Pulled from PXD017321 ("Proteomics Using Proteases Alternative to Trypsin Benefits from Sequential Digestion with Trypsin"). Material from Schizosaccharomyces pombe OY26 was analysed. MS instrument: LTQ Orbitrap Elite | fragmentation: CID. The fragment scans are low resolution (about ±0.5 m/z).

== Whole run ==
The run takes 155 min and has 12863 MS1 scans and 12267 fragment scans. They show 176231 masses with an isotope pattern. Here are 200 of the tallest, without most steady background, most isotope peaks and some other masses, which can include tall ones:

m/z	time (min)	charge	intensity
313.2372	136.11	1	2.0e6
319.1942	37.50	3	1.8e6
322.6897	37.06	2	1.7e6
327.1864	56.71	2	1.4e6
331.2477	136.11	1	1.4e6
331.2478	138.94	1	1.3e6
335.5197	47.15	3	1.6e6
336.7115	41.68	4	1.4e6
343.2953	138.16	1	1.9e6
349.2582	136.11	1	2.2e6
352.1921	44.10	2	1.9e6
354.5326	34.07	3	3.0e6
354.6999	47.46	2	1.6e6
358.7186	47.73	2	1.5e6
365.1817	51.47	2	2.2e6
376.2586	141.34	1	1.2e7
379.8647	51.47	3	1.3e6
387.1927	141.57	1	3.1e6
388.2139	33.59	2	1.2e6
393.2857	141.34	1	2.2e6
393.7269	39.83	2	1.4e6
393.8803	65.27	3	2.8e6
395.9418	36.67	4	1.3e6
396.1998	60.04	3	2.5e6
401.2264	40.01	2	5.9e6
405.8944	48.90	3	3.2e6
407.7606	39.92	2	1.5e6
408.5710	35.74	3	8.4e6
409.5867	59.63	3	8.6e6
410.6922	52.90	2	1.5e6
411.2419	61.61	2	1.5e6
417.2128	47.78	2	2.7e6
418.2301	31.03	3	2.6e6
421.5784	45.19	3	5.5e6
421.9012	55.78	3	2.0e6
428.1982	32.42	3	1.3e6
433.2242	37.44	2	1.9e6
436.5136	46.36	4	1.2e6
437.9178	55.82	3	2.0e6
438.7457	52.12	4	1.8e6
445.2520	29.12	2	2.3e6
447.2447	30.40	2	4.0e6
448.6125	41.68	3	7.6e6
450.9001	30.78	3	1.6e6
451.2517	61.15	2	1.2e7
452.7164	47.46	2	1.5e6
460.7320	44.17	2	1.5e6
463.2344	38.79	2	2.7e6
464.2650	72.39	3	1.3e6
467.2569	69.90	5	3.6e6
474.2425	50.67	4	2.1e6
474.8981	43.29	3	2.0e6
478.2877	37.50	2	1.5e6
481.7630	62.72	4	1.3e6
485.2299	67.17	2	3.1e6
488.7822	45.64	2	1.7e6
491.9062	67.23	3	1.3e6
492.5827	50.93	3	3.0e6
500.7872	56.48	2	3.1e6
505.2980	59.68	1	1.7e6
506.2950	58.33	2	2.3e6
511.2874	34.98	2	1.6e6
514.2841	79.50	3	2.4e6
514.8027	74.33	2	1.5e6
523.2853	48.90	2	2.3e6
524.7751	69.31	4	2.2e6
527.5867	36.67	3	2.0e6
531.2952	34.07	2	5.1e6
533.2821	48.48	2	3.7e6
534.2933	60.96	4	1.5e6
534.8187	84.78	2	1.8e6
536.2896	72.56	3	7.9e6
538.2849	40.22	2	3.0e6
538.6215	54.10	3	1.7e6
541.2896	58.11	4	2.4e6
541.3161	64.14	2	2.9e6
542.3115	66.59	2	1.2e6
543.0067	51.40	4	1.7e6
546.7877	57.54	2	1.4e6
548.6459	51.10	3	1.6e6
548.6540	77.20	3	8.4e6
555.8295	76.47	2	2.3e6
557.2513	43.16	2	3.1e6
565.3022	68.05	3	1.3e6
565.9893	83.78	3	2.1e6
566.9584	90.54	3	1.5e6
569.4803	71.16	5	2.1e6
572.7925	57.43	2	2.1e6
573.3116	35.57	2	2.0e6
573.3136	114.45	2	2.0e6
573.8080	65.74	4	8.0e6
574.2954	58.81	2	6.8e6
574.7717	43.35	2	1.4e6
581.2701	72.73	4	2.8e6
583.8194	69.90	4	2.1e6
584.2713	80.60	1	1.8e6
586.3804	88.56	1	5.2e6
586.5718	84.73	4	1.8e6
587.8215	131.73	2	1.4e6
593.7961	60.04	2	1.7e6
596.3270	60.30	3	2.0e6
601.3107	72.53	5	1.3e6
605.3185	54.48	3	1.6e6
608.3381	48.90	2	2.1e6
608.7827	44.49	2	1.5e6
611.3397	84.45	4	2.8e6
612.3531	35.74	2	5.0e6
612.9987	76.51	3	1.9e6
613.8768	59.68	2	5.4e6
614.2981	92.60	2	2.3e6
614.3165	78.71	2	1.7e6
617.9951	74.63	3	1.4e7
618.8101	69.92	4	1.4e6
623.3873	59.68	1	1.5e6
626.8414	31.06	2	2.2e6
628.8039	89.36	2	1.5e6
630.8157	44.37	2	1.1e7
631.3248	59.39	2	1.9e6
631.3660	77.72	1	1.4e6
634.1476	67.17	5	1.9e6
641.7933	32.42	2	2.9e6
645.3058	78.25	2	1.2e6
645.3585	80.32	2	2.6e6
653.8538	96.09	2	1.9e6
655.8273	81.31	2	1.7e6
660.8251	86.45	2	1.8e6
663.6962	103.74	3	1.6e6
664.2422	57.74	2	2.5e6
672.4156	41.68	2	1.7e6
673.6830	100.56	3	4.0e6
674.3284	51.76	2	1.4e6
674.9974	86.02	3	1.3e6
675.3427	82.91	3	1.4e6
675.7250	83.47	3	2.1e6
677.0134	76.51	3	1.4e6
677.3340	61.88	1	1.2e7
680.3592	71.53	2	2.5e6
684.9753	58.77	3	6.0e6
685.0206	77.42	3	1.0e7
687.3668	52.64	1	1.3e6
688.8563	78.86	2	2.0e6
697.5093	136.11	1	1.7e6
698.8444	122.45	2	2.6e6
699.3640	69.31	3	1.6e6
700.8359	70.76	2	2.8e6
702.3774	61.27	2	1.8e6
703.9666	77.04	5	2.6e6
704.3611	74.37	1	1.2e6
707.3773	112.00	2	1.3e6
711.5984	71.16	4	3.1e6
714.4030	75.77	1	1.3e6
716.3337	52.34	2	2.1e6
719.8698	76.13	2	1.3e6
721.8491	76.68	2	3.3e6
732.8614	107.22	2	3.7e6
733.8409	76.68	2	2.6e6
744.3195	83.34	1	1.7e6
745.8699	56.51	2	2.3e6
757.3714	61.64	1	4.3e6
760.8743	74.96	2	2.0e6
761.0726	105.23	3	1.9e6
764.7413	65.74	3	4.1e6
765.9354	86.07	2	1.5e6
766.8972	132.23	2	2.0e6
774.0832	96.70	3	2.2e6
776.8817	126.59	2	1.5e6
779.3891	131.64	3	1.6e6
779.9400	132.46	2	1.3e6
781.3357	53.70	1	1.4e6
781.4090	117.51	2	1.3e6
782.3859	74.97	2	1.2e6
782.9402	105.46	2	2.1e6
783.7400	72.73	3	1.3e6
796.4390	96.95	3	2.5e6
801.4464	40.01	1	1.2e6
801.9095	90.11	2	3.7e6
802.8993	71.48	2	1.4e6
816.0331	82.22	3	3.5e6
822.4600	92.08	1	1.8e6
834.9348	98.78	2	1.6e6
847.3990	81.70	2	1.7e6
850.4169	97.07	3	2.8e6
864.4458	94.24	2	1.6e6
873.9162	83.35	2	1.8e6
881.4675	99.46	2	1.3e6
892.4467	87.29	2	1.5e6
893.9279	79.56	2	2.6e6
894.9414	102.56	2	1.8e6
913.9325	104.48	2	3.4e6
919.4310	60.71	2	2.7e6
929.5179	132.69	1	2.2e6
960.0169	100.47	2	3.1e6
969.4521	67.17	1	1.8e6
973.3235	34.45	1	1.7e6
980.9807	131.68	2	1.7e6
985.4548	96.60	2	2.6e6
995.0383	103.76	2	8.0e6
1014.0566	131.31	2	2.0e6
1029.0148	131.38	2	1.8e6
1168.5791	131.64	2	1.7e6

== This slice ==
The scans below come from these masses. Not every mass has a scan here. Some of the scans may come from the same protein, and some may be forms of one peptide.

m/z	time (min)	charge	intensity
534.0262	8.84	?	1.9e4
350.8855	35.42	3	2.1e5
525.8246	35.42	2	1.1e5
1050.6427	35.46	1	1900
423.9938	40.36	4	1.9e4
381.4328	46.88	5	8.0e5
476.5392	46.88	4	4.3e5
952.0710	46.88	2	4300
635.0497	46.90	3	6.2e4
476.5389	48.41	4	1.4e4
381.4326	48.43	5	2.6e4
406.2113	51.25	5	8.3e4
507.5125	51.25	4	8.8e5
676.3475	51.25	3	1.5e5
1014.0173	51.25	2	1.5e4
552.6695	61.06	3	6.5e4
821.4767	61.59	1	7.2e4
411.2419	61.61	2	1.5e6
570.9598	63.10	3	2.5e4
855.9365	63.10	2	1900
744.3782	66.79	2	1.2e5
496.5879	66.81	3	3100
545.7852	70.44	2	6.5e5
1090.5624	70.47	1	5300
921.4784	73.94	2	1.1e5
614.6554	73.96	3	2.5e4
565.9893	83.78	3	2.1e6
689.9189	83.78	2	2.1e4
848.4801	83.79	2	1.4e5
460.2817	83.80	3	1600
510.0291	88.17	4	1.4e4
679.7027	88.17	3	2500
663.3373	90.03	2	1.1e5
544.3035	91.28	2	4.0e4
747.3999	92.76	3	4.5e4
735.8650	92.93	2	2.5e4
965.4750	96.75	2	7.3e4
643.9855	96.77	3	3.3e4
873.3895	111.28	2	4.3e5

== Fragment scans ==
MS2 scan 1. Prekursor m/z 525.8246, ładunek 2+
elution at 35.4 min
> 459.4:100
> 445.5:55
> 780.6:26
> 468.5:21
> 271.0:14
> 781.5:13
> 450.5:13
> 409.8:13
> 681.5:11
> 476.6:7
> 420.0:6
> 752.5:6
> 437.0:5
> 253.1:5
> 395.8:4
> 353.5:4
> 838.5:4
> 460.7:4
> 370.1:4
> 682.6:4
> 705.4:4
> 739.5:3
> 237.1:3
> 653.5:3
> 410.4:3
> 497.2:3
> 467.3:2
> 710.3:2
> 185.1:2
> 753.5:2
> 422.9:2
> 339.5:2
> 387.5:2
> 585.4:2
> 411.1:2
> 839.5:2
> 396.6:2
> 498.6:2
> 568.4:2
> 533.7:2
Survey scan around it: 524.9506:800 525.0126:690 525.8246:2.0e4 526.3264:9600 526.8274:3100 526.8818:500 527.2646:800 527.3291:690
Possible peptides:
- VLKRALVHD | 99%
Source protein: Small ribosomal subunit protein eS12A (rps1201, O14062) (or a close relative)
Peak labels: 185.1: a2 | 253.1: y2-H2O | 271.0: y2 | 370.1: y3 | 420.0: y7++ | 450.5: b8-H2O++ | 459.4: b8++ | 568.4: b5 | 653.5: a6 | 681.5: b6 | 682.6: b6 iso1 | 752.5: a7 | 780.6: b7 | 781.5: b7 iso1 | 838.5: y7 | 839.5: y7 iso1

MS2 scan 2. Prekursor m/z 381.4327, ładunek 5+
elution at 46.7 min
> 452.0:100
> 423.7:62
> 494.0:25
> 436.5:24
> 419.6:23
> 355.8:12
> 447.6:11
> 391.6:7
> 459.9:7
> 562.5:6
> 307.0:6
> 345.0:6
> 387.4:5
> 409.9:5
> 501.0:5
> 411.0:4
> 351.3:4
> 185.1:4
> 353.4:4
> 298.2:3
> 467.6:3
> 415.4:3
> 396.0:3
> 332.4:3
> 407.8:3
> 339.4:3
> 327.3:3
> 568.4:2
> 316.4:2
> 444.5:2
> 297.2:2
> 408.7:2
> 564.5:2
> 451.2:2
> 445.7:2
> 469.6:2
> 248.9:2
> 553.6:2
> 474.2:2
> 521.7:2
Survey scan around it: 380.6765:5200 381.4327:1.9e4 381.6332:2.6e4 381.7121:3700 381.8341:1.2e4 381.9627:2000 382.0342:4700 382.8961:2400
Possible peptides:
- VLKRALVHDGLARGIRE | 99%
Source protein: Small ribosomal subunit protein eS12A (rps1201, O14062) (or a close relative)
Peak labels: 185.1: a2 | 436.5: y8++ | 494.0: y9++ | 562.5: y10++ | 568.4: b5

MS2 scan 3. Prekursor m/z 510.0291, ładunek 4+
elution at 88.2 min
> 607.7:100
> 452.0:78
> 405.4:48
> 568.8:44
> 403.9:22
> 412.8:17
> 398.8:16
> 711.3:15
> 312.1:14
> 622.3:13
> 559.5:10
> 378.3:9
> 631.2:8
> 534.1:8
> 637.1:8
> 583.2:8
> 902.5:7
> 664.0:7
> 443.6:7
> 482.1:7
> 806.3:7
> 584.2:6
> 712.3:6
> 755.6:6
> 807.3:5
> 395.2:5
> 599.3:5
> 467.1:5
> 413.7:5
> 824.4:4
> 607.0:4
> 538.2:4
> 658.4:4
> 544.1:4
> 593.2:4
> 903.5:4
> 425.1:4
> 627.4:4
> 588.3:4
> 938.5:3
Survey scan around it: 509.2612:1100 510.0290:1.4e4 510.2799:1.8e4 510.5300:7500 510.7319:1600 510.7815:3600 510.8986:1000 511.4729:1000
Possible peptides:
- [Acetyl]-MNHGTKIPVDPFRIIKE | 99%
Source protein: Protein kinase gsk3 (gsk3, Q10452)
Peak labels: 405.4: y10+++ | 412.8: b7++ | 425.1: b3 | 452.0: y7++ | 482.1: b4 | 583.2: b5 | 607.7: y10++ | 622.3: y16+++ | 658.4: y5 | 664.0: y11++ | 711.3: b6 | 712.3: b6 iso1 | 806.3: b7-H2O | 824.4: b7 | 902.5: y7 | 903.5: y7 iso1

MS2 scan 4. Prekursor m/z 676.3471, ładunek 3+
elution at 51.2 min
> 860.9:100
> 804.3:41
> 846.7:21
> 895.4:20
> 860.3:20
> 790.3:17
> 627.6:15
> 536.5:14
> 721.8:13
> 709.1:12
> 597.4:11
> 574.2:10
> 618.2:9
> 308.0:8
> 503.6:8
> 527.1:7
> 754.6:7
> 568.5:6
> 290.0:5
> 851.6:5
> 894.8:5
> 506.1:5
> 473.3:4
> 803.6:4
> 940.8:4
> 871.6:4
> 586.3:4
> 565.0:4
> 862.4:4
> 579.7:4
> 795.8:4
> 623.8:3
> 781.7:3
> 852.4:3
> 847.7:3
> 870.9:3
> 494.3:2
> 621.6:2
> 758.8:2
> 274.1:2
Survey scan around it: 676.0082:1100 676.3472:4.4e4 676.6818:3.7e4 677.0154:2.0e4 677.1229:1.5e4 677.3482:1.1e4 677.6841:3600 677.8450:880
Possible peptides:
- ASKALDRRQAHLC[Carbamidomethyl]VLC[Carbamidomethyl]E | 95%
Source protein: Small ribosomal subunit protein eS12A (rps1201, O14062) (or a close relative)
Peak labels: 290.0: y2-H2O | 308.0: y2 | 536.5: b14+++ | 574.2: b15+++ | 586.3: b6 | 618.2: b11++ | 627.6: b16+++ | 721.8: y11++ | 754.6: b13++ | 804.3: b14++ | 860.9: b15++ | 870.9: y14++ | 940.8: b16++

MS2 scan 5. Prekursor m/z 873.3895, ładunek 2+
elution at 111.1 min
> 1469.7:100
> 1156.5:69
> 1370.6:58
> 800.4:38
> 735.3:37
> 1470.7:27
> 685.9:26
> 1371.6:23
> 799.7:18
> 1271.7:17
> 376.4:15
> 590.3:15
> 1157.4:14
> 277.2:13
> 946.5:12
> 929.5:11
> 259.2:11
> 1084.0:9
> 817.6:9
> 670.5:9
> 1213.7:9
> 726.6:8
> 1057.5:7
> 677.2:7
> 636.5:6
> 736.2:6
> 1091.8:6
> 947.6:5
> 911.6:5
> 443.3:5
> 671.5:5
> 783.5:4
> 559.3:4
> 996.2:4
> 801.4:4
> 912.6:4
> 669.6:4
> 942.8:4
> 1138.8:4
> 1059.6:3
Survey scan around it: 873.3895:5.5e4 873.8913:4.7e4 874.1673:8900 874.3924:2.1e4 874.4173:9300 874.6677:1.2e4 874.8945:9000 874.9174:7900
Possible peptides:
- [Acetyl]-SEQGDQIEQVDVVEE | 99%
Source protein: Small ribosomal subunit protein eS12A (rps1201, O14062)
Peak labels: 259.2: b2 | 277.2: y2 | 376.4: y3 | 559.3: b5 | 590.3: y5 | 670.5: b6-NH3 | 783.5: b7-NH3 | 800.4: b7 | 801.4: b7 iso1 | 817.6: y7 | 911.6: b8-H2O | 929.5: b8 | 946.5: y8 | 947.6: y8 iso1 | 1057.5: b9 | 1059.6: y9 | 1156.5: b10 | 1157.4: b10 iso1 | 1271.7: b11 | 1370.6: b12 | 1371.6: b12 iso1 | 1469.7: b13 | 1470.7: b13 iso1

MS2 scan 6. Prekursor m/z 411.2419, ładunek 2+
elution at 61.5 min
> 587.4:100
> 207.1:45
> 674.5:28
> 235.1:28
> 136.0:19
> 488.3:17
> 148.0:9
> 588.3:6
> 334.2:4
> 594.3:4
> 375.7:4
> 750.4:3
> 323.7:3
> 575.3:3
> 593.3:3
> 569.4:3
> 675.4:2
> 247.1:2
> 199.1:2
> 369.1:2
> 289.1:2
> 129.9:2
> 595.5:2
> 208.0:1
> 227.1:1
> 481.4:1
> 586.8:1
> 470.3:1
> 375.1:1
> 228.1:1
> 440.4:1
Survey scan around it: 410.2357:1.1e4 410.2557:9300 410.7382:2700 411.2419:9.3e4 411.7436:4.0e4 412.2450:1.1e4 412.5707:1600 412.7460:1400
Possible peptides:
- AYVKLVE | 99%
Source protein: Small ribosomal subunit protein eS12A (rps1201, O14062) (or a close relative)
Peak labels: 136.0: imm. Y | 148.0: y1 | 207.1: a2 | 235.1: b2 | 247.1: y2 | 334.2: b3 | 375.7: y6++ | 488.3: y4 | 569.4: y5-H2O | 575.3: b5 | 587.4: y5 | 588.3: y5 iso1 | 674.5: b6 | 675.4: b6 iso1 | 750.4: y6

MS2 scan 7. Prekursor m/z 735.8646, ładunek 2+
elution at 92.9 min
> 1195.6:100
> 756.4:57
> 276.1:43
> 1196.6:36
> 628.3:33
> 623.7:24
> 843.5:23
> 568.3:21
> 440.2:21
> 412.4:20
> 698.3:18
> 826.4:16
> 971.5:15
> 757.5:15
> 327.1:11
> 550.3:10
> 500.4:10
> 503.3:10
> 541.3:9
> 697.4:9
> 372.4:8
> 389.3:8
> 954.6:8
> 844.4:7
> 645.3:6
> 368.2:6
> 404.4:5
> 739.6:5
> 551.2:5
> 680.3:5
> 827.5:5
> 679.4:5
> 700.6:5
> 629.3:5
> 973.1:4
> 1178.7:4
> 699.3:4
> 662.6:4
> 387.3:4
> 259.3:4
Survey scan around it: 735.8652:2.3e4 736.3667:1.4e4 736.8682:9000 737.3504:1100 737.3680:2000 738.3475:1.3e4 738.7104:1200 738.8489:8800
Possible peptides:
- [Gln->pyro-Glu]-QLFQQQPDNIKE | 99%
Source protein: Mitochondrial import receptor subunit tom20 (tom20, O14225)
Peak labels: 259.3: y2-NH3 | 276.1: y2 | 389.3: y3 | 500.4: b4 | 503.3: y4 | 541.3: y9-H2O++ | 550.3: y9++ | 623.7: y10++ | 628.3: b5 | 629.3: b5 iso1 | 680.3: y11++ | 697.4: y6-H2O | 698.3: y6-NH3 | 699.3: y6-NH3 iso1 | 756.4: b6 | 757.5: b6 iso1 | 826.4: y7-NH3 | 827.5: y7-NH3 iso1 | 843.5: y7 | 844.4: y7 iso1 | 954.6: y8-NH3 | 971.5: y8 | 1178.7: b10-NH3 | 1195.6: b10 | 1196.6: b10 iso1

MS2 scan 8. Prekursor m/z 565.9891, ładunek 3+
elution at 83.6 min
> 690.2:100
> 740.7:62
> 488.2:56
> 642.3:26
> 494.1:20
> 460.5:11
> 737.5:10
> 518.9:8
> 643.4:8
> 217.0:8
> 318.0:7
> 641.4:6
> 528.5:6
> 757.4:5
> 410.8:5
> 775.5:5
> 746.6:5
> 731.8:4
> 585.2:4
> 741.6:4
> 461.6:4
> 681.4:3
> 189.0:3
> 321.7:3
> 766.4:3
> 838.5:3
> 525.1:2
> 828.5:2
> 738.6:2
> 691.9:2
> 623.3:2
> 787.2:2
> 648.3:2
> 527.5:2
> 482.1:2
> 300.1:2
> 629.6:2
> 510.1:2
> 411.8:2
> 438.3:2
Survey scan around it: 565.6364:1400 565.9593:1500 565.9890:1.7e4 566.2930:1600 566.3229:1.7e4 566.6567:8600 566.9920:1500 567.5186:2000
Possible peptides:
- SETPLIKVADPKVLGE | 99%
Source protein: Small ribosomal subunit protein eS12A (rps1201, O14062)
Peak labels: 189.0: a2 | 217.0: b2 | 460.5: y13+++ or b13+++ | 488.2: y14-H2O+++ | 494.1: y14+++ | 518.9: b10-H2O++ | 623.3: b6-H2O | 642.3: y6 | 643.4: y6 iso1 | 690.2: y13++ or b13++ | 737.5: b14-H2O++ | 740.7: y14++ | 746.6: b14++ | 757.4: y7 | 828.5: y8

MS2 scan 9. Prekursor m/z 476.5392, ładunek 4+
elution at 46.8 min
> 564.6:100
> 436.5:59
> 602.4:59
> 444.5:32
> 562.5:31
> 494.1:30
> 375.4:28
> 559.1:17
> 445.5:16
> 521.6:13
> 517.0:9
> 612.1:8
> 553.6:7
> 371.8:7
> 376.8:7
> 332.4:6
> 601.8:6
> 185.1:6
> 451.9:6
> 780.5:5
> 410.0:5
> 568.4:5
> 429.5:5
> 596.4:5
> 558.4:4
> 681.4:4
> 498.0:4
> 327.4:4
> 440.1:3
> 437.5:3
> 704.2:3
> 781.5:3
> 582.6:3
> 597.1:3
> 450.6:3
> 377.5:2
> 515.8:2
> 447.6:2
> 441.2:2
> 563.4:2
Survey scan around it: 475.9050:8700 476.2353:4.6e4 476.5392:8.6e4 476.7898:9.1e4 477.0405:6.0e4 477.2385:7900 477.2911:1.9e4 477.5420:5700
The same neutral mass as scan 2, at another charge and at about the same time. Recurring here: scan 2's b5, y8++, y9++ and y10++.
Possible peptides:
- VLKRALVHDGLARGIRE | 99%
Source protein: Small ribosomal subunit protein eS12A (rps1201, O14062) (or a close relative)
Peak labels: 185.1: a2 | 375.4: y10+++ | 436.5: y8++ | 494.1: y9++ | 517.0: b9++ | 521.6: y14+++ | 562.5: y10++ | 564.6: y15+++ | 568.4: b5 | 612.1: y11++ | 681.4: b6 | 780.5: b7 | 781.5: b7 iso1

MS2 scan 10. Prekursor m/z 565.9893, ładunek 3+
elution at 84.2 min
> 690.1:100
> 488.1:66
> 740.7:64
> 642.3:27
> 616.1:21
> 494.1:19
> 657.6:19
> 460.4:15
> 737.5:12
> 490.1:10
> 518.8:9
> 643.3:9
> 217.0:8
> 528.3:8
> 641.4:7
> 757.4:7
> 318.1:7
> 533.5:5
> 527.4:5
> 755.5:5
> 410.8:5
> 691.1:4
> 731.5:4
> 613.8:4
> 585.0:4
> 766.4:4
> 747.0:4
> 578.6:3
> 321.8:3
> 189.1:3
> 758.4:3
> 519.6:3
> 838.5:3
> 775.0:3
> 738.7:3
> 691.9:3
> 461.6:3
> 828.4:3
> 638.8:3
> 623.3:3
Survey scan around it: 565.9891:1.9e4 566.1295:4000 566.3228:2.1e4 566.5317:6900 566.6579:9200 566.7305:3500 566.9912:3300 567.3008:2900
The same precursor as scan 8. The peaks in common include that scan's b2, y6, y7, y8, y14++ and y14+++.
Possible peptides:
- SETPLIKVADPKVLGE | 99%
Source protein: Small ribosomal subunit protein eS12A (rps1201, O14062)
Peak labels: 189.1: a2 | 217.0: b2 | 460.4: y13+++ or b13+++ | 488.1: y14-H2O+++ | 494.1: y14+++ | 518.8: b10-H2O++ | 585.0: y11++ | 623.3: b6-H2O | 642.3: y6 | 643.3: y6 iso1 | 690.1: y13++ or b13++ | 737.5: b14-H2O++ | 740.7: y14++ | 757.4: y7 | 758.4: y7 iso1 | 775.0: b15++ | 828.4: y8

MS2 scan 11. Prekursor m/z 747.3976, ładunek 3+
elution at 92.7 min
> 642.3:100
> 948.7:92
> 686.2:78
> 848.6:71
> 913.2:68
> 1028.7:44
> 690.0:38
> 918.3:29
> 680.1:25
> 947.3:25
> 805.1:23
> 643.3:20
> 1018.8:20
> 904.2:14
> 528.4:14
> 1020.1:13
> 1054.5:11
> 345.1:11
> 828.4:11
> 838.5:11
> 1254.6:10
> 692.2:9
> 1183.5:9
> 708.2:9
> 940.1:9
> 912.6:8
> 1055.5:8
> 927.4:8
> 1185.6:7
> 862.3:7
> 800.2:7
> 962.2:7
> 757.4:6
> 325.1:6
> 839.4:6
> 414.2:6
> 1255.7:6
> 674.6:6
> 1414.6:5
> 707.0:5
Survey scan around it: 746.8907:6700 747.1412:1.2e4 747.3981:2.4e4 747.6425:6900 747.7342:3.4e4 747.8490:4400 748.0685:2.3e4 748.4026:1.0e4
Against scan 10, the neutral mass is about 544.22 Da heavier. Shared peaks include that scan's y6, y7 and y8.
Possible peptides:
- ALC[Carbamidomethyl]AESETPLIKVADPKVLGE | 99%
Source protein: Small ribosomal subunit protein eS12A (rps1201, O14062)
Peak labels: 345.1: b3 | 642.3: y6 | 643.3: y6 iso1 | 686.2: y19+++ | 690.0: y13++ | 707.0: b13++ | 757.4: y7 | 800.2: b15++ | 805.1: y15++ | 828.4: y8 | 848.6: y16++ or b16++ | 862.3: b8 | 912.6: b17++ | 913.2: y17++ | 927.4: y9 | 948.7: y18++ | 962.2: b18++ | 1018.8: b19++ | 1028.7: y19++ | 1054.5: b10-H2O | 1185.6: b11

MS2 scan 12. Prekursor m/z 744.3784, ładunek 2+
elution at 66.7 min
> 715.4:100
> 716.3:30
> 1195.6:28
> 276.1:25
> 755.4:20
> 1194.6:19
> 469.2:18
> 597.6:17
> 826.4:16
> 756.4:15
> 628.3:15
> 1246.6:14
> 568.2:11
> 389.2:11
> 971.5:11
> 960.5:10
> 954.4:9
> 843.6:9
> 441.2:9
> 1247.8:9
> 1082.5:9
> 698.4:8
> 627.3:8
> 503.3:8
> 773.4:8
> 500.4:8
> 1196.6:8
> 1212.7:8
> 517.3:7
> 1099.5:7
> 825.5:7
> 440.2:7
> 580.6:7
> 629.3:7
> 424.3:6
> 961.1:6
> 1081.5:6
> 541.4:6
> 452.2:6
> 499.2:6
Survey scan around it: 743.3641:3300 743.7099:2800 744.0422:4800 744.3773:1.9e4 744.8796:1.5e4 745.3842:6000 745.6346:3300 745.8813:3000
Relative to scan 7, this peptide measures about 17.03 Da heavier. The peaks in common include that scan's y2, y4 and y8. Shifted by that mass: scan 7's b4 to 517.3, b6 to 773.4, b10 to 1212.7.
Possible peptides:
- QLFQQQPDNIKE | 99%
Source protein: Mitochondrial import receptor subunit tom20 (tom20, O14225)
Peak labels: 276.1: y2 | 389.2: y3 or b3 | 499.2: b4-H2O | 500.4: b4-NH3 | 503.3: y4 | 517.3: b4 | 541.4: y9-H2O++ | 627.3: b5-H2O | 628.3: b5-NH3 | 629.3: b5-NH3 iso1 | 698.4: y6-NH3 | 715.4: y6 | 716.3: y6 iso1 | 755.4: b6-H2O | 773.4: b6 | 825.5: y7-H2O | 826.4: y7-NH3 | 954.4: y8-NH3 | 971.5: y8 | 1082.5: b9-NH3 or y9-NH3 | 1194.6: b10-H2O | 1195.6: b10-NH3 | 1196.6: b10-NH3 iso1 | 1212.7: b10 | 1246.6: y10

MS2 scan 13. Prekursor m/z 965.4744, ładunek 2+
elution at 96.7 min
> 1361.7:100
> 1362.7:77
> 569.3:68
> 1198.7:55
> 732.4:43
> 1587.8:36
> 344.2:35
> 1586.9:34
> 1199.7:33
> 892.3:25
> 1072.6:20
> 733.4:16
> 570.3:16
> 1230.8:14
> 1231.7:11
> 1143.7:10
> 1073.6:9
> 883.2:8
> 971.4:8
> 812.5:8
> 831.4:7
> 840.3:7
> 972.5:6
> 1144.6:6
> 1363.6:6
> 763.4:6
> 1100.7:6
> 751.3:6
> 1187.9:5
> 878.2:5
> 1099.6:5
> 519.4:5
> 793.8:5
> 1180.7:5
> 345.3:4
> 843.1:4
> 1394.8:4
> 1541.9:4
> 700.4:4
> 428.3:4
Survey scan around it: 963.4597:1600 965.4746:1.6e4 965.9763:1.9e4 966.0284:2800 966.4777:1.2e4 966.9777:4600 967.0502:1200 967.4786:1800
Possible peptides:
- SAAC[Carbamidomethyl]FYSALKVYPQPVE | 99%
Source protein: Mitochondrial import receptor subunit tom20 (tom20, O14225)
Peak labels: 344.2: y3 | 519.4: b5-H2O | 569.3: y5 | 570.3: y5 iso1 | 700.4: b6 | 732.4: y6 | 733.4: y6 iso1 | 831.4: y7 | 840.3: b8-H2O | 892.3: b16++ | 971.4: b9 | 1072.6: y9 | 1073.6: y9 iso1 | 1099.6: b10 | 1143.7: y10 | 1144.6: y10 iso1 | 1180.7: b11-H2O | 1198.7: b11 | 1199.7: b11 iso1 | 1230.8: y11 | 1231.7: y11 iso1 | 1361.7: b12 | 1362.7: b12 iso1 | 1586.9: b14 | 1587.8: b14 iso1

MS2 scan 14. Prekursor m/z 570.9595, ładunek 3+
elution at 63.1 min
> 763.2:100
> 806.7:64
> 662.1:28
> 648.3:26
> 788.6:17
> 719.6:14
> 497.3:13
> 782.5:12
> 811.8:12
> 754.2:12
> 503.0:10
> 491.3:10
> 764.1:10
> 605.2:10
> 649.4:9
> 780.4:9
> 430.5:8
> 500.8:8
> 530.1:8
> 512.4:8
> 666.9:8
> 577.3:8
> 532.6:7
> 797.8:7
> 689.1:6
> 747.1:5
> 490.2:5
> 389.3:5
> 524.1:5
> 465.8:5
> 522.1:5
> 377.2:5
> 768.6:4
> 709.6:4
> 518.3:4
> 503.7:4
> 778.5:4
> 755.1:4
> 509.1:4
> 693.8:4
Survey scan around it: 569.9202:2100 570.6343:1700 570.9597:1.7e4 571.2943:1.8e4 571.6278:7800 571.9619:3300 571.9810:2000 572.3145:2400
Possible peptides:
- VSSDIRNYQASLTKE | 99%
Source protein: Heterochromatin silencing protein rss1 (rss1, Q10214)
Peak labels: 377.2: y3 | 490.2: y4 | 577.3: y5 | 605.2: y10++ | 648.3: y6 | 649.4: y6 iso1 | 662.1: y11++ | 719.6: y12++ | 763.2: y13++ | 782.5: b14++ | 806.7: y14++

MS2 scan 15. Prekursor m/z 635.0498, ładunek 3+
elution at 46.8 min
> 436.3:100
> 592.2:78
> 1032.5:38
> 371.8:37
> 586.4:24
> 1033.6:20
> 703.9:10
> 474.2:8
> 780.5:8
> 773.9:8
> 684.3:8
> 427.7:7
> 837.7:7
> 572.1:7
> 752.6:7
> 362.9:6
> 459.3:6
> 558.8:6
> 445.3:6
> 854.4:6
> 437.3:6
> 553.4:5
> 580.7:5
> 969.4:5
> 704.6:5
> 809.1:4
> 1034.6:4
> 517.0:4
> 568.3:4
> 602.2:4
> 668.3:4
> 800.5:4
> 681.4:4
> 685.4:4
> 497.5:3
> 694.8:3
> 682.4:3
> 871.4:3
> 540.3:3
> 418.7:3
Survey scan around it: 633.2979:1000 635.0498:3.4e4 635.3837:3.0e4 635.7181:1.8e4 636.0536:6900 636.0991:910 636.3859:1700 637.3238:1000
Same neutral mass as scan 9, in a different charge state and at about the same time. Recurring here: that scan's b5, b6, b7, b9++ and y8++.
Possible peptides:
- VLKRALVHDGLARGIRE | 99%
Source protein: Small ribosomal subunit protein eS12A (rps1201, O14062) (or a close relative)
Peak labels: 436.3: y8++ | 459.3: b8++ | 474.2: y4 | 497.5: b4 | 517.0: b9++ | 568.3: b5 | 586.4: b16+++ | 668.3: y12++ | 681.4: b6 | 684.3: y6-NH3 | 685.4: y6-NH3 iso1 | 703.9: y13++ | 780.5: b7 | 800.5: b15++ | 871.4: y8 | 1032.5: b9 | 1033.6: b9 iso1

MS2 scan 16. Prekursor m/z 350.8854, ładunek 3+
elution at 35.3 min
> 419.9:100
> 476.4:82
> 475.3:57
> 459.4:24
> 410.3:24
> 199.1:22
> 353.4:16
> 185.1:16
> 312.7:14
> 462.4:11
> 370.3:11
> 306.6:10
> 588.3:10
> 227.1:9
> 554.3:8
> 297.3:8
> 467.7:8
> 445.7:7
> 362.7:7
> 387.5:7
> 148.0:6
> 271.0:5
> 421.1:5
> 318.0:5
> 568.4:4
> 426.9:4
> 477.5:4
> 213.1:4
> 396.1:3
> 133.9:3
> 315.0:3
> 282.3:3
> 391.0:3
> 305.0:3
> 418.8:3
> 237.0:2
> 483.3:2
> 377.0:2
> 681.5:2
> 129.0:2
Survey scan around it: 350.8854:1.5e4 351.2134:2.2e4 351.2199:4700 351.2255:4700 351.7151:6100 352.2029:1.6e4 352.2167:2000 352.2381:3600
Same neutral mass as scan 1, in a different charge state and at about the same time. The peaks in common include that scan's b5, b6, b8++, y2, y3 and y7++.
Possible peptides:
- VLKRALVHD | 99%
Source protein: Small ribosomal subunit protein eS12A (rps1201, O14062) (or a close relative)
Peak labels: 133.9: y1 | 185.1: a2 | 213.1: b2 | 271.0: y2 | 306.6: b8+++ | 370.3: y3 | 391.0: b7++ | 419.9: y7++ | 459.4: b8++ | 476.4: y8++ | 483.3: y4 | 554.3: y5 | 568.4: b5 | 681.5: b6

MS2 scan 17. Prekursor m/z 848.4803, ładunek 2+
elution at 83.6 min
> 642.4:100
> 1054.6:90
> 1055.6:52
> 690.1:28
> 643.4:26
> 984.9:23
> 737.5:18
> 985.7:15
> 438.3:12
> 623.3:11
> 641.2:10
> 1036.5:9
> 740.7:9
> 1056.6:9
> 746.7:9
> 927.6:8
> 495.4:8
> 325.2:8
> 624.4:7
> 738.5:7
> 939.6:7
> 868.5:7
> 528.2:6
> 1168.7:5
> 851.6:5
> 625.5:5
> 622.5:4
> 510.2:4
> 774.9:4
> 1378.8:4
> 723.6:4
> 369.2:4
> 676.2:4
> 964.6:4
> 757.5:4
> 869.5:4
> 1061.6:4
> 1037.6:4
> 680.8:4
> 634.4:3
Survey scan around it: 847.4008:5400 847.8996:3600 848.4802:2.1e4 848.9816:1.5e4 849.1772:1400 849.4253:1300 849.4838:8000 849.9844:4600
The same neutral mass as scan 10, at another charge. Recurring here: that scan's y6, y7 and y14++.
Possible peptides:
- SETPLIKVADPKVLGE | 99%
Source protein: Small ribosomal subunit protein eS12A (rps1201, O14062)
Peak labels: 510.2: b5-H2O | 623.3: b6-H2O | 641.2: b6 | 642.4: y6 | 643.4: y6 iso1 | 690.1: y13++ or b13++ | 737.5: b14-H2O++ | 740.7: y14++ | 746.7: b14++ | 757.5: y7 | 851.6: b8-NH3 | 868.5: b8 | 869.5: b8 iso1 | 927.6: y9 | 939.6: b9 | 1036.5: b10-H2O | 1054.6: b10 | 1055.6: y10 | 1056.6: y10 iso1 | 1168.7: y11

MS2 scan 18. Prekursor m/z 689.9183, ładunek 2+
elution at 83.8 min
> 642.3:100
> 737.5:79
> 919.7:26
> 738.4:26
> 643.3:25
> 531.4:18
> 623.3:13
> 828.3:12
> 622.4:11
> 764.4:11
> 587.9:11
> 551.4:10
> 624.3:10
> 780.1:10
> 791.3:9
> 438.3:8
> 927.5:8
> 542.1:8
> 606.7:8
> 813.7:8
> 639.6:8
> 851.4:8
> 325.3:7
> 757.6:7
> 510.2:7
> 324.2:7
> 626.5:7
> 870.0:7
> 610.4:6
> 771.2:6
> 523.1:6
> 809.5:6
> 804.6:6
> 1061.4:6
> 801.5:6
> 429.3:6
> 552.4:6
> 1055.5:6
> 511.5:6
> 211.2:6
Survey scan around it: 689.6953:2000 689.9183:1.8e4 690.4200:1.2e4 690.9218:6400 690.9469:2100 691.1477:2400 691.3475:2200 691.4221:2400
Relative to scan 8, the neutral mass is about 317.12 Da lighter. The two peak together, so the shorter may have broken off the longer in the ion source. The peaks in common include scan 8's y6 and y8. Moved by the same mass, divided by the ion's charge: scan 8's b14++ to 587.9 (b11++ here).
Possible peptides:
- PLIKVADPKVLGE | 99%
Source protein: Small ribosomal subunit protein eS12A (rps1201, O14062)
Peak labels: 211.2: b2 | 324.2: b3 | 531.4: b10++ | 551.4: b5 | 587.9: b11++ | 622.4: b6 | 642.3: y6 | 643.3: y6 iso1 | 737.5: b7 | 738.4: b7 iso1 | 828.3: y8 | 927.5: y9 | 1055.5: y10

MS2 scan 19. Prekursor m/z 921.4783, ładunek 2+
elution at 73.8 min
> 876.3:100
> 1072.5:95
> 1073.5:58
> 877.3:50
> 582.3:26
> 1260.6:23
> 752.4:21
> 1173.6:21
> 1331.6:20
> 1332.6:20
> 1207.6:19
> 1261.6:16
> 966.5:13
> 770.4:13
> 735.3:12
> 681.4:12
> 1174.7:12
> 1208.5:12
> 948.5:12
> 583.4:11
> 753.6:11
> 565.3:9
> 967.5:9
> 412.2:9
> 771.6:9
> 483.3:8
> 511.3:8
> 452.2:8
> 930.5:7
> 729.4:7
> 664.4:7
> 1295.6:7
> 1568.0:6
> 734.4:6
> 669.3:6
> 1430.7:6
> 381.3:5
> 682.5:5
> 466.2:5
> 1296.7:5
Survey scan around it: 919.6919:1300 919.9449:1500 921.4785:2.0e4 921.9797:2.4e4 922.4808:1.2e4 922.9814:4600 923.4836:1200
Possible peptides:
- ALQVVASTPVPSSAEEKE | 90%
Source protein: Mitochondrial import receptor subunit tom20 (tom20, O14225)
Peak labels: 412.2: b4 | 483.3: a5 | 511.3: b5 | 565.3: b6-NH3 | 582.3: b6 | 583.4: b6 iso1 | 669.3: b7 | 752.4: b8-H2O | 753.6: b8-H2O iso1 | 770.4: b8 | 876.3: y8 | 877.3: y8 iso1 | 948.5: b10-H2O | 966.5: b10 | 967.5: b10 iso1 | 1072.5: y10 | 1073.5: y10 iso1 | 1173.6: y11 | 1174.7: y11 iso1 | 1260.6: y12 | 1261.6: y12 iso1 | 1331.6: y13 | 1332.6: y13 iso1 | 1430.7: y14

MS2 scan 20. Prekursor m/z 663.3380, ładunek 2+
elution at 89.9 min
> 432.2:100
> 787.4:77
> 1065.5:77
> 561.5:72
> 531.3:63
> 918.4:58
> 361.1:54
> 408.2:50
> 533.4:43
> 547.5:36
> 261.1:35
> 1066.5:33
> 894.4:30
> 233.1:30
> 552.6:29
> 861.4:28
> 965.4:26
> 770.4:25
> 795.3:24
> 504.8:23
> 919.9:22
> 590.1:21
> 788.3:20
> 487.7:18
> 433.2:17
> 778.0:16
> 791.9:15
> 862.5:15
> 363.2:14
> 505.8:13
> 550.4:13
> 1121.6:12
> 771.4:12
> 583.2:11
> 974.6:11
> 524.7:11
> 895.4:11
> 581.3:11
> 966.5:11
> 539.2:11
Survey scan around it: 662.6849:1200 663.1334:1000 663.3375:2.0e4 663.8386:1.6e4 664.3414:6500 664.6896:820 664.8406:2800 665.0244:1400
Possible peptides:
- LFFMQQVARGE | 99%
Source protein: Mitochondrial import receptor subunit tom20 (tom20, O14225)
Peak labels: 233.1: a2 | 261.1: b2 | 361.1: y3 | 408.2: b3 | 432.2: y4 | 433.2: y4 iso1 | 531.3: y5 | 533.4: y9++ | 539.2: b4 | 561.5: b9++ | 770.4: y7-NH3 | 771.4: y7-NH3 iso1 | 787.4: y7 | 788.3: y7 iso1 | 795.3: b6 | 894.4: b7 | 895.4: b7 iso1 | 918.4: y8 | 965.4: b8 | 966.5: b8 iso1 | 1065.5: y9 | 1066.5: y9 iso1 | 1121.6: b9

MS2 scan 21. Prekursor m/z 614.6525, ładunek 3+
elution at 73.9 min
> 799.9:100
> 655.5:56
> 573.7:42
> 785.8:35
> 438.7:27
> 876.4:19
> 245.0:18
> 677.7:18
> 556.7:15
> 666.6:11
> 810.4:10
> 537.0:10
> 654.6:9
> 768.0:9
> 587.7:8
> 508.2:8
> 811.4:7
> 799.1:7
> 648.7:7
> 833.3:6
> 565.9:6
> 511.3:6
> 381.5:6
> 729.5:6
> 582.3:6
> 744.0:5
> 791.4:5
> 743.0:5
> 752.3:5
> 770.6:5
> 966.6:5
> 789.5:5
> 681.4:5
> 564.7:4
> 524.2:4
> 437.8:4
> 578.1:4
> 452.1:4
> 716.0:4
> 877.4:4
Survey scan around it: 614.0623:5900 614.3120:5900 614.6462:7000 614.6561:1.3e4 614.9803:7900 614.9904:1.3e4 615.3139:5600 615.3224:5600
The same neutral mass as scan 19, at another charge and at about the same time. The peaks in common include that scan's b5, b6, b8, b10 and y8.
Possible peptides:
- ALQVVASTPVPSSAEEKE | 90%
Source protein: Mitochondrial import receptor subunit tom20 (tom20, O14225)
Peak labels: 438.7: y8++ | 511.3: b5 | 537.0: y10++ | 582.3: b6 | 654.6: b14++ | 666.6: y13++ | 716.0: y14++ | 770.6: b8 | 876.4: y8 | 877.4: y8 iso1 | 966.6: b10

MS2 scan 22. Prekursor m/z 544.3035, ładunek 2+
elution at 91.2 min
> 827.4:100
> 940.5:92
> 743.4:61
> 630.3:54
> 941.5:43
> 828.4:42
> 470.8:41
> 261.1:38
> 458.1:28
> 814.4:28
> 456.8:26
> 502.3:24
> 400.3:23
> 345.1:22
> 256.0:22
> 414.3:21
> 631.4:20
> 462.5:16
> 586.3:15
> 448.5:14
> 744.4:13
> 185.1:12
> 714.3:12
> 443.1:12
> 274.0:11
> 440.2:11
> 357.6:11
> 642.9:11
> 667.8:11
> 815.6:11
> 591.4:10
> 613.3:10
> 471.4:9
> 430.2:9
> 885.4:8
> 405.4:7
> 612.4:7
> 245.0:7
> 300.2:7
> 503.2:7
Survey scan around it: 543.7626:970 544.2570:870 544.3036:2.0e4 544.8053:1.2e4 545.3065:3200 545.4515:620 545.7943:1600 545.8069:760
Possible peptides:
- DSAALQKLLE | 99%
Source protein: Small ribosomal subunit protein eS12A (rps1201, O14062)
Peak labels: 185.1: b2-H2O | 256.0: b3-H2O | 261.1: y2 | 274.0: b3 | 345.1: b4 | 357.6: b7++ | 405.4: b8-H2O++ | 414.3: b8++ | 430.2: a5 | 440.2: b5-H2O | 443.1: y8++ | 458.1: b5 | 470.8: b9++ | 502.3: y4 | 503.2: y4 iso1 | 586.3: b6 | 612.4: y5-H2O | 613.3: y5-NH3 | 630.3: y5 | 631.4: y5 iso1 | 714.3: b7 | 743.4: y6 | 744.4: y6 iso1 | 814.4: y7 | 827.4: b8 | 828.4: b8 iso1 | 885.4: y8 | 940.5: b9 | 941.5: b9 iso1

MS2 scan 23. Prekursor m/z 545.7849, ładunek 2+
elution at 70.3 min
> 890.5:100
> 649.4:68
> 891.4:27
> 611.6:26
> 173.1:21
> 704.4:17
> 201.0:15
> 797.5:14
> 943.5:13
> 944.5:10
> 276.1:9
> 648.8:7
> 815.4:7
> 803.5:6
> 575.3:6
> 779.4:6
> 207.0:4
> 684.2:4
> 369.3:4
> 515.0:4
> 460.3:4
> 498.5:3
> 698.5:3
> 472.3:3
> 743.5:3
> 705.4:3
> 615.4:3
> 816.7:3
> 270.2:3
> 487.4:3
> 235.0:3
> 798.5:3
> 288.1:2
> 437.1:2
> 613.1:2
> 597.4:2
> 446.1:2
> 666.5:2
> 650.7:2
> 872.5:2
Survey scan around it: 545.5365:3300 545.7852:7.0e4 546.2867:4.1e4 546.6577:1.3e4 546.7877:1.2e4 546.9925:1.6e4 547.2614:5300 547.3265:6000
Possible peptides:
- TVSVEDALKE | 99%
Source protein: Small ribosomal subunit protein eS12A (rps1201, O14062)
Peak labels: 173.1: a2 | 201.0: b2 | 270.2: b3-H2O | 276.1: y2 | 288.1: b3 | 369.3: b4-H2O | 460.3: y4 | 575.3: y5 | 704.4: y6 | 705.4: y6 iso1 | 797.5: b8-H2O | 798.5: b8-H2O iso1 | 803.5: y7 | 815.4: b8 | 872.5: y8-H2O | 890.5: y8 | 891.4: y8 iso1 | 943.5: b9 | 944.5: b9 iso1

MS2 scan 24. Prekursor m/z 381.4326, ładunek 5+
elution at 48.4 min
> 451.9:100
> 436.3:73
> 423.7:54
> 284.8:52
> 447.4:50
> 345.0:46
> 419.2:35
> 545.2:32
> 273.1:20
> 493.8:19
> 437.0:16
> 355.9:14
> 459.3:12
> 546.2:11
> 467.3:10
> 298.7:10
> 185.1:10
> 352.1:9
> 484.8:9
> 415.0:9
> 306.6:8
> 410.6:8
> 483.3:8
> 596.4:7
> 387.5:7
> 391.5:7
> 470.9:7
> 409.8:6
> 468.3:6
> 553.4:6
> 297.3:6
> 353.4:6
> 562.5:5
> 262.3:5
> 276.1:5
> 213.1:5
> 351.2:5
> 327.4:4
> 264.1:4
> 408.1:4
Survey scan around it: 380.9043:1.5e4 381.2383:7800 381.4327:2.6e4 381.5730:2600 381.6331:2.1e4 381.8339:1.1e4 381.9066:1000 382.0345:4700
The same precursor as scan 2, but 2 min later. Recurring here: that scan's y8++, y9++ and y10++.
Possible peptides:
- VLKRALVHDGLARGIRE | 90%
Source protein: Small ribosomal subunit protein eS12A (rps1201, O14062) (or a close relative)
Peak labels: 185.1: a2 | 213.1: b2 | 284.8: b5++ | 345.0: b9+++ | 351.2: y6++ | 436.3: y8++ | 459.3: b8++ | 484.8: y9-H2O++ | 493.8: y9++ | 545.2: b10++ | 562.5: y10++

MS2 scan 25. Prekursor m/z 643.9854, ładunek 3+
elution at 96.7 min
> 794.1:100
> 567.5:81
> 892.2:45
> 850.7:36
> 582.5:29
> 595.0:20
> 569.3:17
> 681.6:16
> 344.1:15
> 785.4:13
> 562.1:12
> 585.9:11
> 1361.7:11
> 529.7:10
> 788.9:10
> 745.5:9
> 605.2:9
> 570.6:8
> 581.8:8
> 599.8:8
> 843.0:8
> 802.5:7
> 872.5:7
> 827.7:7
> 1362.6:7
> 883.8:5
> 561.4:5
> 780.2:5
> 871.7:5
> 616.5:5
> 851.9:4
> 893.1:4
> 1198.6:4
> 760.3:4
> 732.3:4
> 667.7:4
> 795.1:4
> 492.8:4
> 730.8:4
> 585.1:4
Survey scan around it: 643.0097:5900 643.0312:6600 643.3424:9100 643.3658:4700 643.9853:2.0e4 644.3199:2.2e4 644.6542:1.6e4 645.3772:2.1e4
Same neutral mass as scan 13, in a different charge state and at about the same time. The peaks in common include scan 13's b11, b12, b16++, y3, y5 and y6.
Possible peptides:
- SAAC[Carbamidomethyl]FYSALKVYPQPVE | 90%
Source protein: Mitochondrial import receptor subunit tom20 (tom20, O14225)
Peak labels: 344.1: y3 | 569.3: y5 | 599.8: b11++ | 681.6: b12++ | 732.3: y6 | 794.1: b14++ | 850.7: y14++ | 892.2: b16++ | 1198.6: b11 | 1361.7: b12 | 1362.6: b12 iso1

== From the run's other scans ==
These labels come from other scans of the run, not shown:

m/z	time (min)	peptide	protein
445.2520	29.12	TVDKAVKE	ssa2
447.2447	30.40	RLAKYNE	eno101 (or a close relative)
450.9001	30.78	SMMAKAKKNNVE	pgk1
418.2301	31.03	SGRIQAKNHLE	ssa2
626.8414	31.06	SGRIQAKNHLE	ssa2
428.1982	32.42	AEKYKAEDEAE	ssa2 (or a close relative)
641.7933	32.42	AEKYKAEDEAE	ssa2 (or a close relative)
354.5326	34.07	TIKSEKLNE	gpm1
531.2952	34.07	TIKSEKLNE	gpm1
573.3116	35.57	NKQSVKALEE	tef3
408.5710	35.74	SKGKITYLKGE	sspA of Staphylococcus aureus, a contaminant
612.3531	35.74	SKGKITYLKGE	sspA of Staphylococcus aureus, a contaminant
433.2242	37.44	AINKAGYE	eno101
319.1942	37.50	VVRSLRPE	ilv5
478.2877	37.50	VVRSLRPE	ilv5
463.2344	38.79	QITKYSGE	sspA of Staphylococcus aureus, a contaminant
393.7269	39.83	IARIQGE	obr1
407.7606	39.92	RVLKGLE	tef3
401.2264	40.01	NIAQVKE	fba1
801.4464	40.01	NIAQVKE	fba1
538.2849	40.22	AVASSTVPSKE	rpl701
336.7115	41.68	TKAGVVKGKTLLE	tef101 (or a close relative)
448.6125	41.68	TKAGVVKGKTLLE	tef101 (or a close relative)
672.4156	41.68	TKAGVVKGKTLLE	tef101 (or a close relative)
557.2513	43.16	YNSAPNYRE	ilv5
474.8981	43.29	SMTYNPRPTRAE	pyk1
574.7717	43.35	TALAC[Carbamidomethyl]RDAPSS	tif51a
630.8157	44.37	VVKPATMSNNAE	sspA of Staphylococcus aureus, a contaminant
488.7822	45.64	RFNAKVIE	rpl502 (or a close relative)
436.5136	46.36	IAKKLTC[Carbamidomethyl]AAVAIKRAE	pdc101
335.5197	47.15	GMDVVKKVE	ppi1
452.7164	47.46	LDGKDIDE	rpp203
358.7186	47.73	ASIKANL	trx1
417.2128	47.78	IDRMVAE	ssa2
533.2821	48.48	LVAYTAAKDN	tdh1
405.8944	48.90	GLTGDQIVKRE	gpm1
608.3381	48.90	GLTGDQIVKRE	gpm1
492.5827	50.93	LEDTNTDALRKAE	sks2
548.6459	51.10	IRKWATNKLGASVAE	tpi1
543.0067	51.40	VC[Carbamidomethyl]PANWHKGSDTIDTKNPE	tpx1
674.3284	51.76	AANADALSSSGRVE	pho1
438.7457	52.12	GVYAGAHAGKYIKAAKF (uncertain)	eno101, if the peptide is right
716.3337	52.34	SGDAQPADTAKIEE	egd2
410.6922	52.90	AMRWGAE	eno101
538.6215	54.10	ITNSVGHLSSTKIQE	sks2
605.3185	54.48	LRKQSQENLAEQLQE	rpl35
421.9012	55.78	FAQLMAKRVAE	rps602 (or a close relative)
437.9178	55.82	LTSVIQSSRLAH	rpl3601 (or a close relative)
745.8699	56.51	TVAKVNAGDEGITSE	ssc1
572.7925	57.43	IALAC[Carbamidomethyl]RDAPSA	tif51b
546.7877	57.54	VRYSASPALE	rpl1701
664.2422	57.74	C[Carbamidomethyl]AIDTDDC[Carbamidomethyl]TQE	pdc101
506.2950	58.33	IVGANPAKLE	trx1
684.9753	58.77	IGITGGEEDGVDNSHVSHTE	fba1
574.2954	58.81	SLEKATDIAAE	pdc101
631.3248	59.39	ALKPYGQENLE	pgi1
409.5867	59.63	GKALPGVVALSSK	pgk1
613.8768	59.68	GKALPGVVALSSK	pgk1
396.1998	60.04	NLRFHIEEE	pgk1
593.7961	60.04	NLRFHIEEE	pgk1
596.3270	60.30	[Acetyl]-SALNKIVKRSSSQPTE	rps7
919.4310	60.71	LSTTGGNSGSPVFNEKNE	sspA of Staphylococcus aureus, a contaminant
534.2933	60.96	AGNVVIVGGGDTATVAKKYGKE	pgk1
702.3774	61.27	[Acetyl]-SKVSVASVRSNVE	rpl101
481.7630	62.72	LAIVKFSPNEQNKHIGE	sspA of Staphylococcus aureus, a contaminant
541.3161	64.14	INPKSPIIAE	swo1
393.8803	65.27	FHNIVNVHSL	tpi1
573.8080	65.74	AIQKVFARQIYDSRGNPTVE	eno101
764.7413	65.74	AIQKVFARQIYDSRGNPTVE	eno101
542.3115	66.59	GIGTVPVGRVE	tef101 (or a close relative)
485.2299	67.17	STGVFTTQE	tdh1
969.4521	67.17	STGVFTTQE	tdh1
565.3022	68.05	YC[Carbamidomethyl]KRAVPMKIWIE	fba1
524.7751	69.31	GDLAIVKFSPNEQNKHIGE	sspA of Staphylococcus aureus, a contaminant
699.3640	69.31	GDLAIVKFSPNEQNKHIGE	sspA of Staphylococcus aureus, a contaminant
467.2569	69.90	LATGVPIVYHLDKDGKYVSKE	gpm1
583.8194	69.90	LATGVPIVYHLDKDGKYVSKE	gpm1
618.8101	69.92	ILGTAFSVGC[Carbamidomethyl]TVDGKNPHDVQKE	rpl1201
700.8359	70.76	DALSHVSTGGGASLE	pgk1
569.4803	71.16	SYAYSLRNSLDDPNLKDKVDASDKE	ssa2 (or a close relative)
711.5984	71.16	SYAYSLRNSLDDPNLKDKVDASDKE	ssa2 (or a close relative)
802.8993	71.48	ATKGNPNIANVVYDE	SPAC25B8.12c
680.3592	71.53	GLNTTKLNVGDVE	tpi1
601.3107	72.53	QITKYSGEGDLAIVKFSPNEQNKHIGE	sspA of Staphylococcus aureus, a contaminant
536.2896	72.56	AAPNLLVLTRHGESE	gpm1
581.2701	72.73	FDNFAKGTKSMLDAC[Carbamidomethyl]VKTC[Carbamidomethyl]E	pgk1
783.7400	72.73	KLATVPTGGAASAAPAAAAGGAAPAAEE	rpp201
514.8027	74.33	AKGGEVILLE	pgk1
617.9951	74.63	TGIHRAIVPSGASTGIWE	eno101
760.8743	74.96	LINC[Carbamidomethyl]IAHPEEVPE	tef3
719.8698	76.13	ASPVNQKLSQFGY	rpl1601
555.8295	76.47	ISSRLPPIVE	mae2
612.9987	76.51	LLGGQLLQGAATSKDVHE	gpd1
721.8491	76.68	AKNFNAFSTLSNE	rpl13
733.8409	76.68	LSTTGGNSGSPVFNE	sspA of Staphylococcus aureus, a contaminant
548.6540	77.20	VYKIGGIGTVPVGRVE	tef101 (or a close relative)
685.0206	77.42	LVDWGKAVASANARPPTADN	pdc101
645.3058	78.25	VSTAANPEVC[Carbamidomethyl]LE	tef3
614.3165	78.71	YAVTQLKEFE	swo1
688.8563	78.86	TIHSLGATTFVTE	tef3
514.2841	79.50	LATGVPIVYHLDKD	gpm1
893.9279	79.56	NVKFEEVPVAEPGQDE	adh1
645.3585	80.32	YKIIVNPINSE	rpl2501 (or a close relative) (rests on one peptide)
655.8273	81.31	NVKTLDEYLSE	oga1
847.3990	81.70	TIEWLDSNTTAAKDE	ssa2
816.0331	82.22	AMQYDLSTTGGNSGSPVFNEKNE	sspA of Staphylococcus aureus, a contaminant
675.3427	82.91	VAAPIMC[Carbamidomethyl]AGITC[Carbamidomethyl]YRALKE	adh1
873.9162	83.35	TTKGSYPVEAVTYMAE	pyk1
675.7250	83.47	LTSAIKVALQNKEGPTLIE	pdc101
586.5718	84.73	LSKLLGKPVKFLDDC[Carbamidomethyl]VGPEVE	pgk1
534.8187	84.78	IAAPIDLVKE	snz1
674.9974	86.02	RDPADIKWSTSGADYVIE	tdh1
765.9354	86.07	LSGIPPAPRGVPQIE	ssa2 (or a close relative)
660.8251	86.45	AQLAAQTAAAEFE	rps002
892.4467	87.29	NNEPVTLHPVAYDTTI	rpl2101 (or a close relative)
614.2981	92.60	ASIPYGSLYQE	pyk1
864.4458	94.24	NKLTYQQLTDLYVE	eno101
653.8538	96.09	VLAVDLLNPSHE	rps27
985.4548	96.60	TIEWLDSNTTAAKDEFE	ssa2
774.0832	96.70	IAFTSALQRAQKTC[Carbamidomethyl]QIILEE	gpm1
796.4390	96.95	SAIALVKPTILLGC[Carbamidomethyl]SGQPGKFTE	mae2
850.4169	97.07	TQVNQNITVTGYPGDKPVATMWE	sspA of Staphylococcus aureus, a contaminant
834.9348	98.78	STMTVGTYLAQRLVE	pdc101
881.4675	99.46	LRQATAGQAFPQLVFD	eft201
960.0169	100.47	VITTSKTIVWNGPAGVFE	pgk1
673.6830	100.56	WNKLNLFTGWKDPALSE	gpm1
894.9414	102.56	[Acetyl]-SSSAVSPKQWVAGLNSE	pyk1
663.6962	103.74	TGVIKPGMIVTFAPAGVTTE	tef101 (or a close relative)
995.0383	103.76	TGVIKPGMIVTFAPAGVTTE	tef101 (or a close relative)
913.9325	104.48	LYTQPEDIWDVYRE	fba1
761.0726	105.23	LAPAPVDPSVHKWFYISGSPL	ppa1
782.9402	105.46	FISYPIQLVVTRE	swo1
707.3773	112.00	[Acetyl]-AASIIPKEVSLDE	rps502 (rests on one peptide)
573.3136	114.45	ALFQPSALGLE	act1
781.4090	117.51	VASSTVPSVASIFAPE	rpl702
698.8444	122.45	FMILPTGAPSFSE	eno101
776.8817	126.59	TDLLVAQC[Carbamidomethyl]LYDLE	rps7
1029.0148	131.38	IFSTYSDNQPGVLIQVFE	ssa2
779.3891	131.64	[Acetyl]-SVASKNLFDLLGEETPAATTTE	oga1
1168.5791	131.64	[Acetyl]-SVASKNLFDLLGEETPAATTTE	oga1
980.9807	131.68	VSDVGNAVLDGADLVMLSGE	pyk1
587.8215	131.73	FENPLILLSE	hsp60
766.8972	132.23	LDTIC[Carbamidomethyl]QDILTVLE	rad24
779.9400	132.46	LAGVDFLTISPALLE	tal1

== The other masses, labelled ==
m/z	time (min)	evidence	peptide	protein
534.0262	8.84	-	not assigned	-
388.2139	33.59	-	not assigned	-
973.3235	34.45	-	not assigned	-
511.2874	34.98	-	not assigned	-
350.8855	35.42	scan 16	VLKRALVHD	rps1201 (or a close relative)
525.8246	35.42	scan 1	VLKRALVHD	rps1201 (or a close relative)
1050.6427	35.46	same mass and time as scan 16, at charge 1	VLKRALVHD	rps1201 (or a close relative)
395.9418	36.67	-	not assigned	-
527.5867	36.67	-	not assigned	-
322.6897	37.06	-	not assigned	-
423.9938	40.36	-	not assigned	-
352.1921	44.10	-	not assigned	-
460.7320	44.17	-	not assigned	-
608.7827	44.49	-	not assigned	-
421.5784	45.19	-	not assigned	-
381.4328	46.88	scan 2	VLKRALVHDGLARGIRE	rps1201 (or a close relative)
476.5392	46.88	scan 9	VLKRALVHDGLARGIRE	rps1201 (or a close relative)
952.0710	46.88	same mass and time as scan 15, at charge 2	VLKRALVHDGLARGIRE	rps1201 (or a close relative)
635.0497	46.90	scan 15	VLKRALVHDGLARGIRE	rps1201 (or a close relative)
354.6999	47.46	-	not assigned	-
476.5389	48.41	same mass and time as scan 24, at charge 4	VLKRALVHDGLARGIRE	rps1201 (or a close relative)
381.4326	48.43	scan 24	VLKRALVHDGLARGIRE	rps1201 (or a close relative)
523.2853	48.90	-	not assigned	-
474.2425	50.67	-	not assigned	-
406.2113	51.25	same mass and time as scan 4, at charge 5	ASKALDRRQAHLC[Carbamidomethyl]VLC[Carbamidomethyl]E	rps1201 (or a close relative)
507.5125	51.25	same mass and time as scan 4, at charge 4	ASKALDRRQAHLC[Carbamidomethyl]VLC[Carbamidomethyl]E	rps1201 (or a close relative)
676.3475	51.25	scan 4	ASKALDRRQAHLC[Carbamidomethyl]VLC[Carbamidomethyl]E	rps1201 (or a close relative)
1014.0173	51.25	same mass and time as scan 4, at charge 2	ASKALDRRQAHLC[Carbamidomethyl]VLC[Carbamidomethyl]E	rps1201 (or a close relative)
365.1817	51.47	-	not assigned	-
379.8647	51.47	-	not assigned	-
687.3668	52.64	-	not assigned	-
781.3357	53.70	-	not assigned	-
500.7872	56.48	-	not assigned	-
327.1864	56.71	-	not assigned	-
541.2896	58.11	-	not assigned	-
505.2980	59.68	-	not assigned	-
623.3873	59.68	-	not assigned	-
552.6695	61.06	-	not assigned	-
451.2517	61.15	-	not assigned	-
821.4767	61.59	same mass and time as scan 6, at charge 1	AYVKLVE	rps1201 (or a close relative)
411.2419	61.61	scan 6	AYVKLVE	rps1201 (or a close relative)
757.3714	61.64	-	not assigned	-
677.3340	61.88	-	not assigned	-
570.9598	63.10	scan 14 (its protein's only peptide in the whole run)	VSSDIRNYQASLTKE	rss1 (rests on one peptide)
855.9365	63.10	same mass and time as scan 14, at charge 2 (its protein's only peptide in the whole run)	VSSDIRNYQASLTKE	rss1 (rests on one peptide)
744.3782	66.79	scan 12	QLFQQQPDNIKE	tom20
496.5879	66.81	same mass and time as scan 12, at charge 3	QLFQQQPDNIKE	tom20
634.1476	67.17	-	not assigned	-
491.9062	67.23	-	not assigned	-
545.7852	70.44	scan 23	TVSVEDALKE	rps1201
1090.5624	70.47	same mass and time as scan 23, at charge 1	TVSVEDALKE	rps1201
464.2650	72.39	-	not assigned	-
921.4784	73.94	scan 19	ALQVVASTPVPSSAEEKE	tom20
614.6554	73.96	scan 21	ALQVVASTPVPSSAEEKE	tom20
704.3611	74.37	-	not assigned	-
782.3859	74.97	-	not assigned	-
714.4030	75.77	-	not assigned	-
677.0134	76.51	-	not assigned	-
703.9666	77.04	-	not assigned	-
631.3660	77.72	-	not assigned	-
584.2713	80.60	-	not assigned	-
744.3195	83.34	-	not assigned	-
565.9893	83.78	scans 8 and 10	SETPLIKVADPKVLGE	rps1201
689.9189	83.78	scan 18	PLIKVADPKVLGE	rps1201
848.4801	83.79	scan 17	SETPLIKVADPKVLGE	rps1201
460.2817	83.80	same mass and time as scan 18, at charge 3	PLIKVADPKVLGE	rps1201
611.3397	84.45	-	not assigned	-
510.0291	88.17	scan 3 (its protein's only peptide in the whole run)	[Acetyl]-MNHGTKIPVDPFRIIKE	gsk3 (rests on one peptide)
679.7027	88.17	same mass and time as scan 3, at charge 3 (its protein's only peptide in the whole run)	[Acetyl]-MNHGTKIPVDPFRIIKE	gsk3 (rests on one peptide)
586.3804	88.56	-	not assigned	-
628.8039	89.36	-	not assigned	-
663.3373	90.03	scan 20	LFFMQQVARGE	tom20
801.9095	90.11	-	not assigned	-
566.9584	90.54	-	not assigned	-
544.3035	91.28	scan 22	DSAALQKLLE	rps1201
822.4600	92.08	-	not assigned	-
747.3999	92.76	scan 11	ALC[Carbamidomethyl]AESETPLIKVADPKVLGE	rps1201
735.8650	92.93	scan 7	[Gln->pyro-Glu]-QLFQQQPDNIKE	tom20
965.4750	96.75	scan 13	SAAC[Carbamidomethyl]FYSALKVYPQPVE	tom20
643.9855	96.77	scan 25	SAAC[Carbamidomethyl]FYSALKVYPQPVE	tom20
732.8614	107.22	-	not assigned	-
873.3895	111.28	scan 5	[Acetyl]-SEQGDQIEQVDVVEE	rps1201
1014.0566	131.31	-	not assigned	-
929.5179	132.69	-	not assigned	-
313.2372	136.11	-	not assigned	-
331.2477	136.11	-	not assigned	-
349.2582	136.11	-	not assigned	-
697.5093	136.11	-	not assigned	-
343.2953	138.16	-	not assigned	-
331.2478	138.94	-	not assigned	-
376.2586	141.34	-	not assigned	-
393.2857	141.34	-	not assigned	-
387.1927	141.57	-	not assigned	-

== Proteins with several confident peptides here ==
- Scans 1, 2, 4, 5, 6, 8, 9, 10, 11, 15, 16, 17, 18, 22, 23 and 24: 10 peptides of Small ribosomal subunit protein eS12A (rps1201, O14062). These scans cover residues 2-16, 26-69, 75-102 and 132-141 of its 145 residues. 4 of the peptides could also come from a close relative.
- Scans 7, 12, 13, 19, 20, 21 and 25: 4 peptides of Mitochondrial import receptor subunit tom20 (tom20, O14225). These scans cover residues 65-122 of its 152 residues.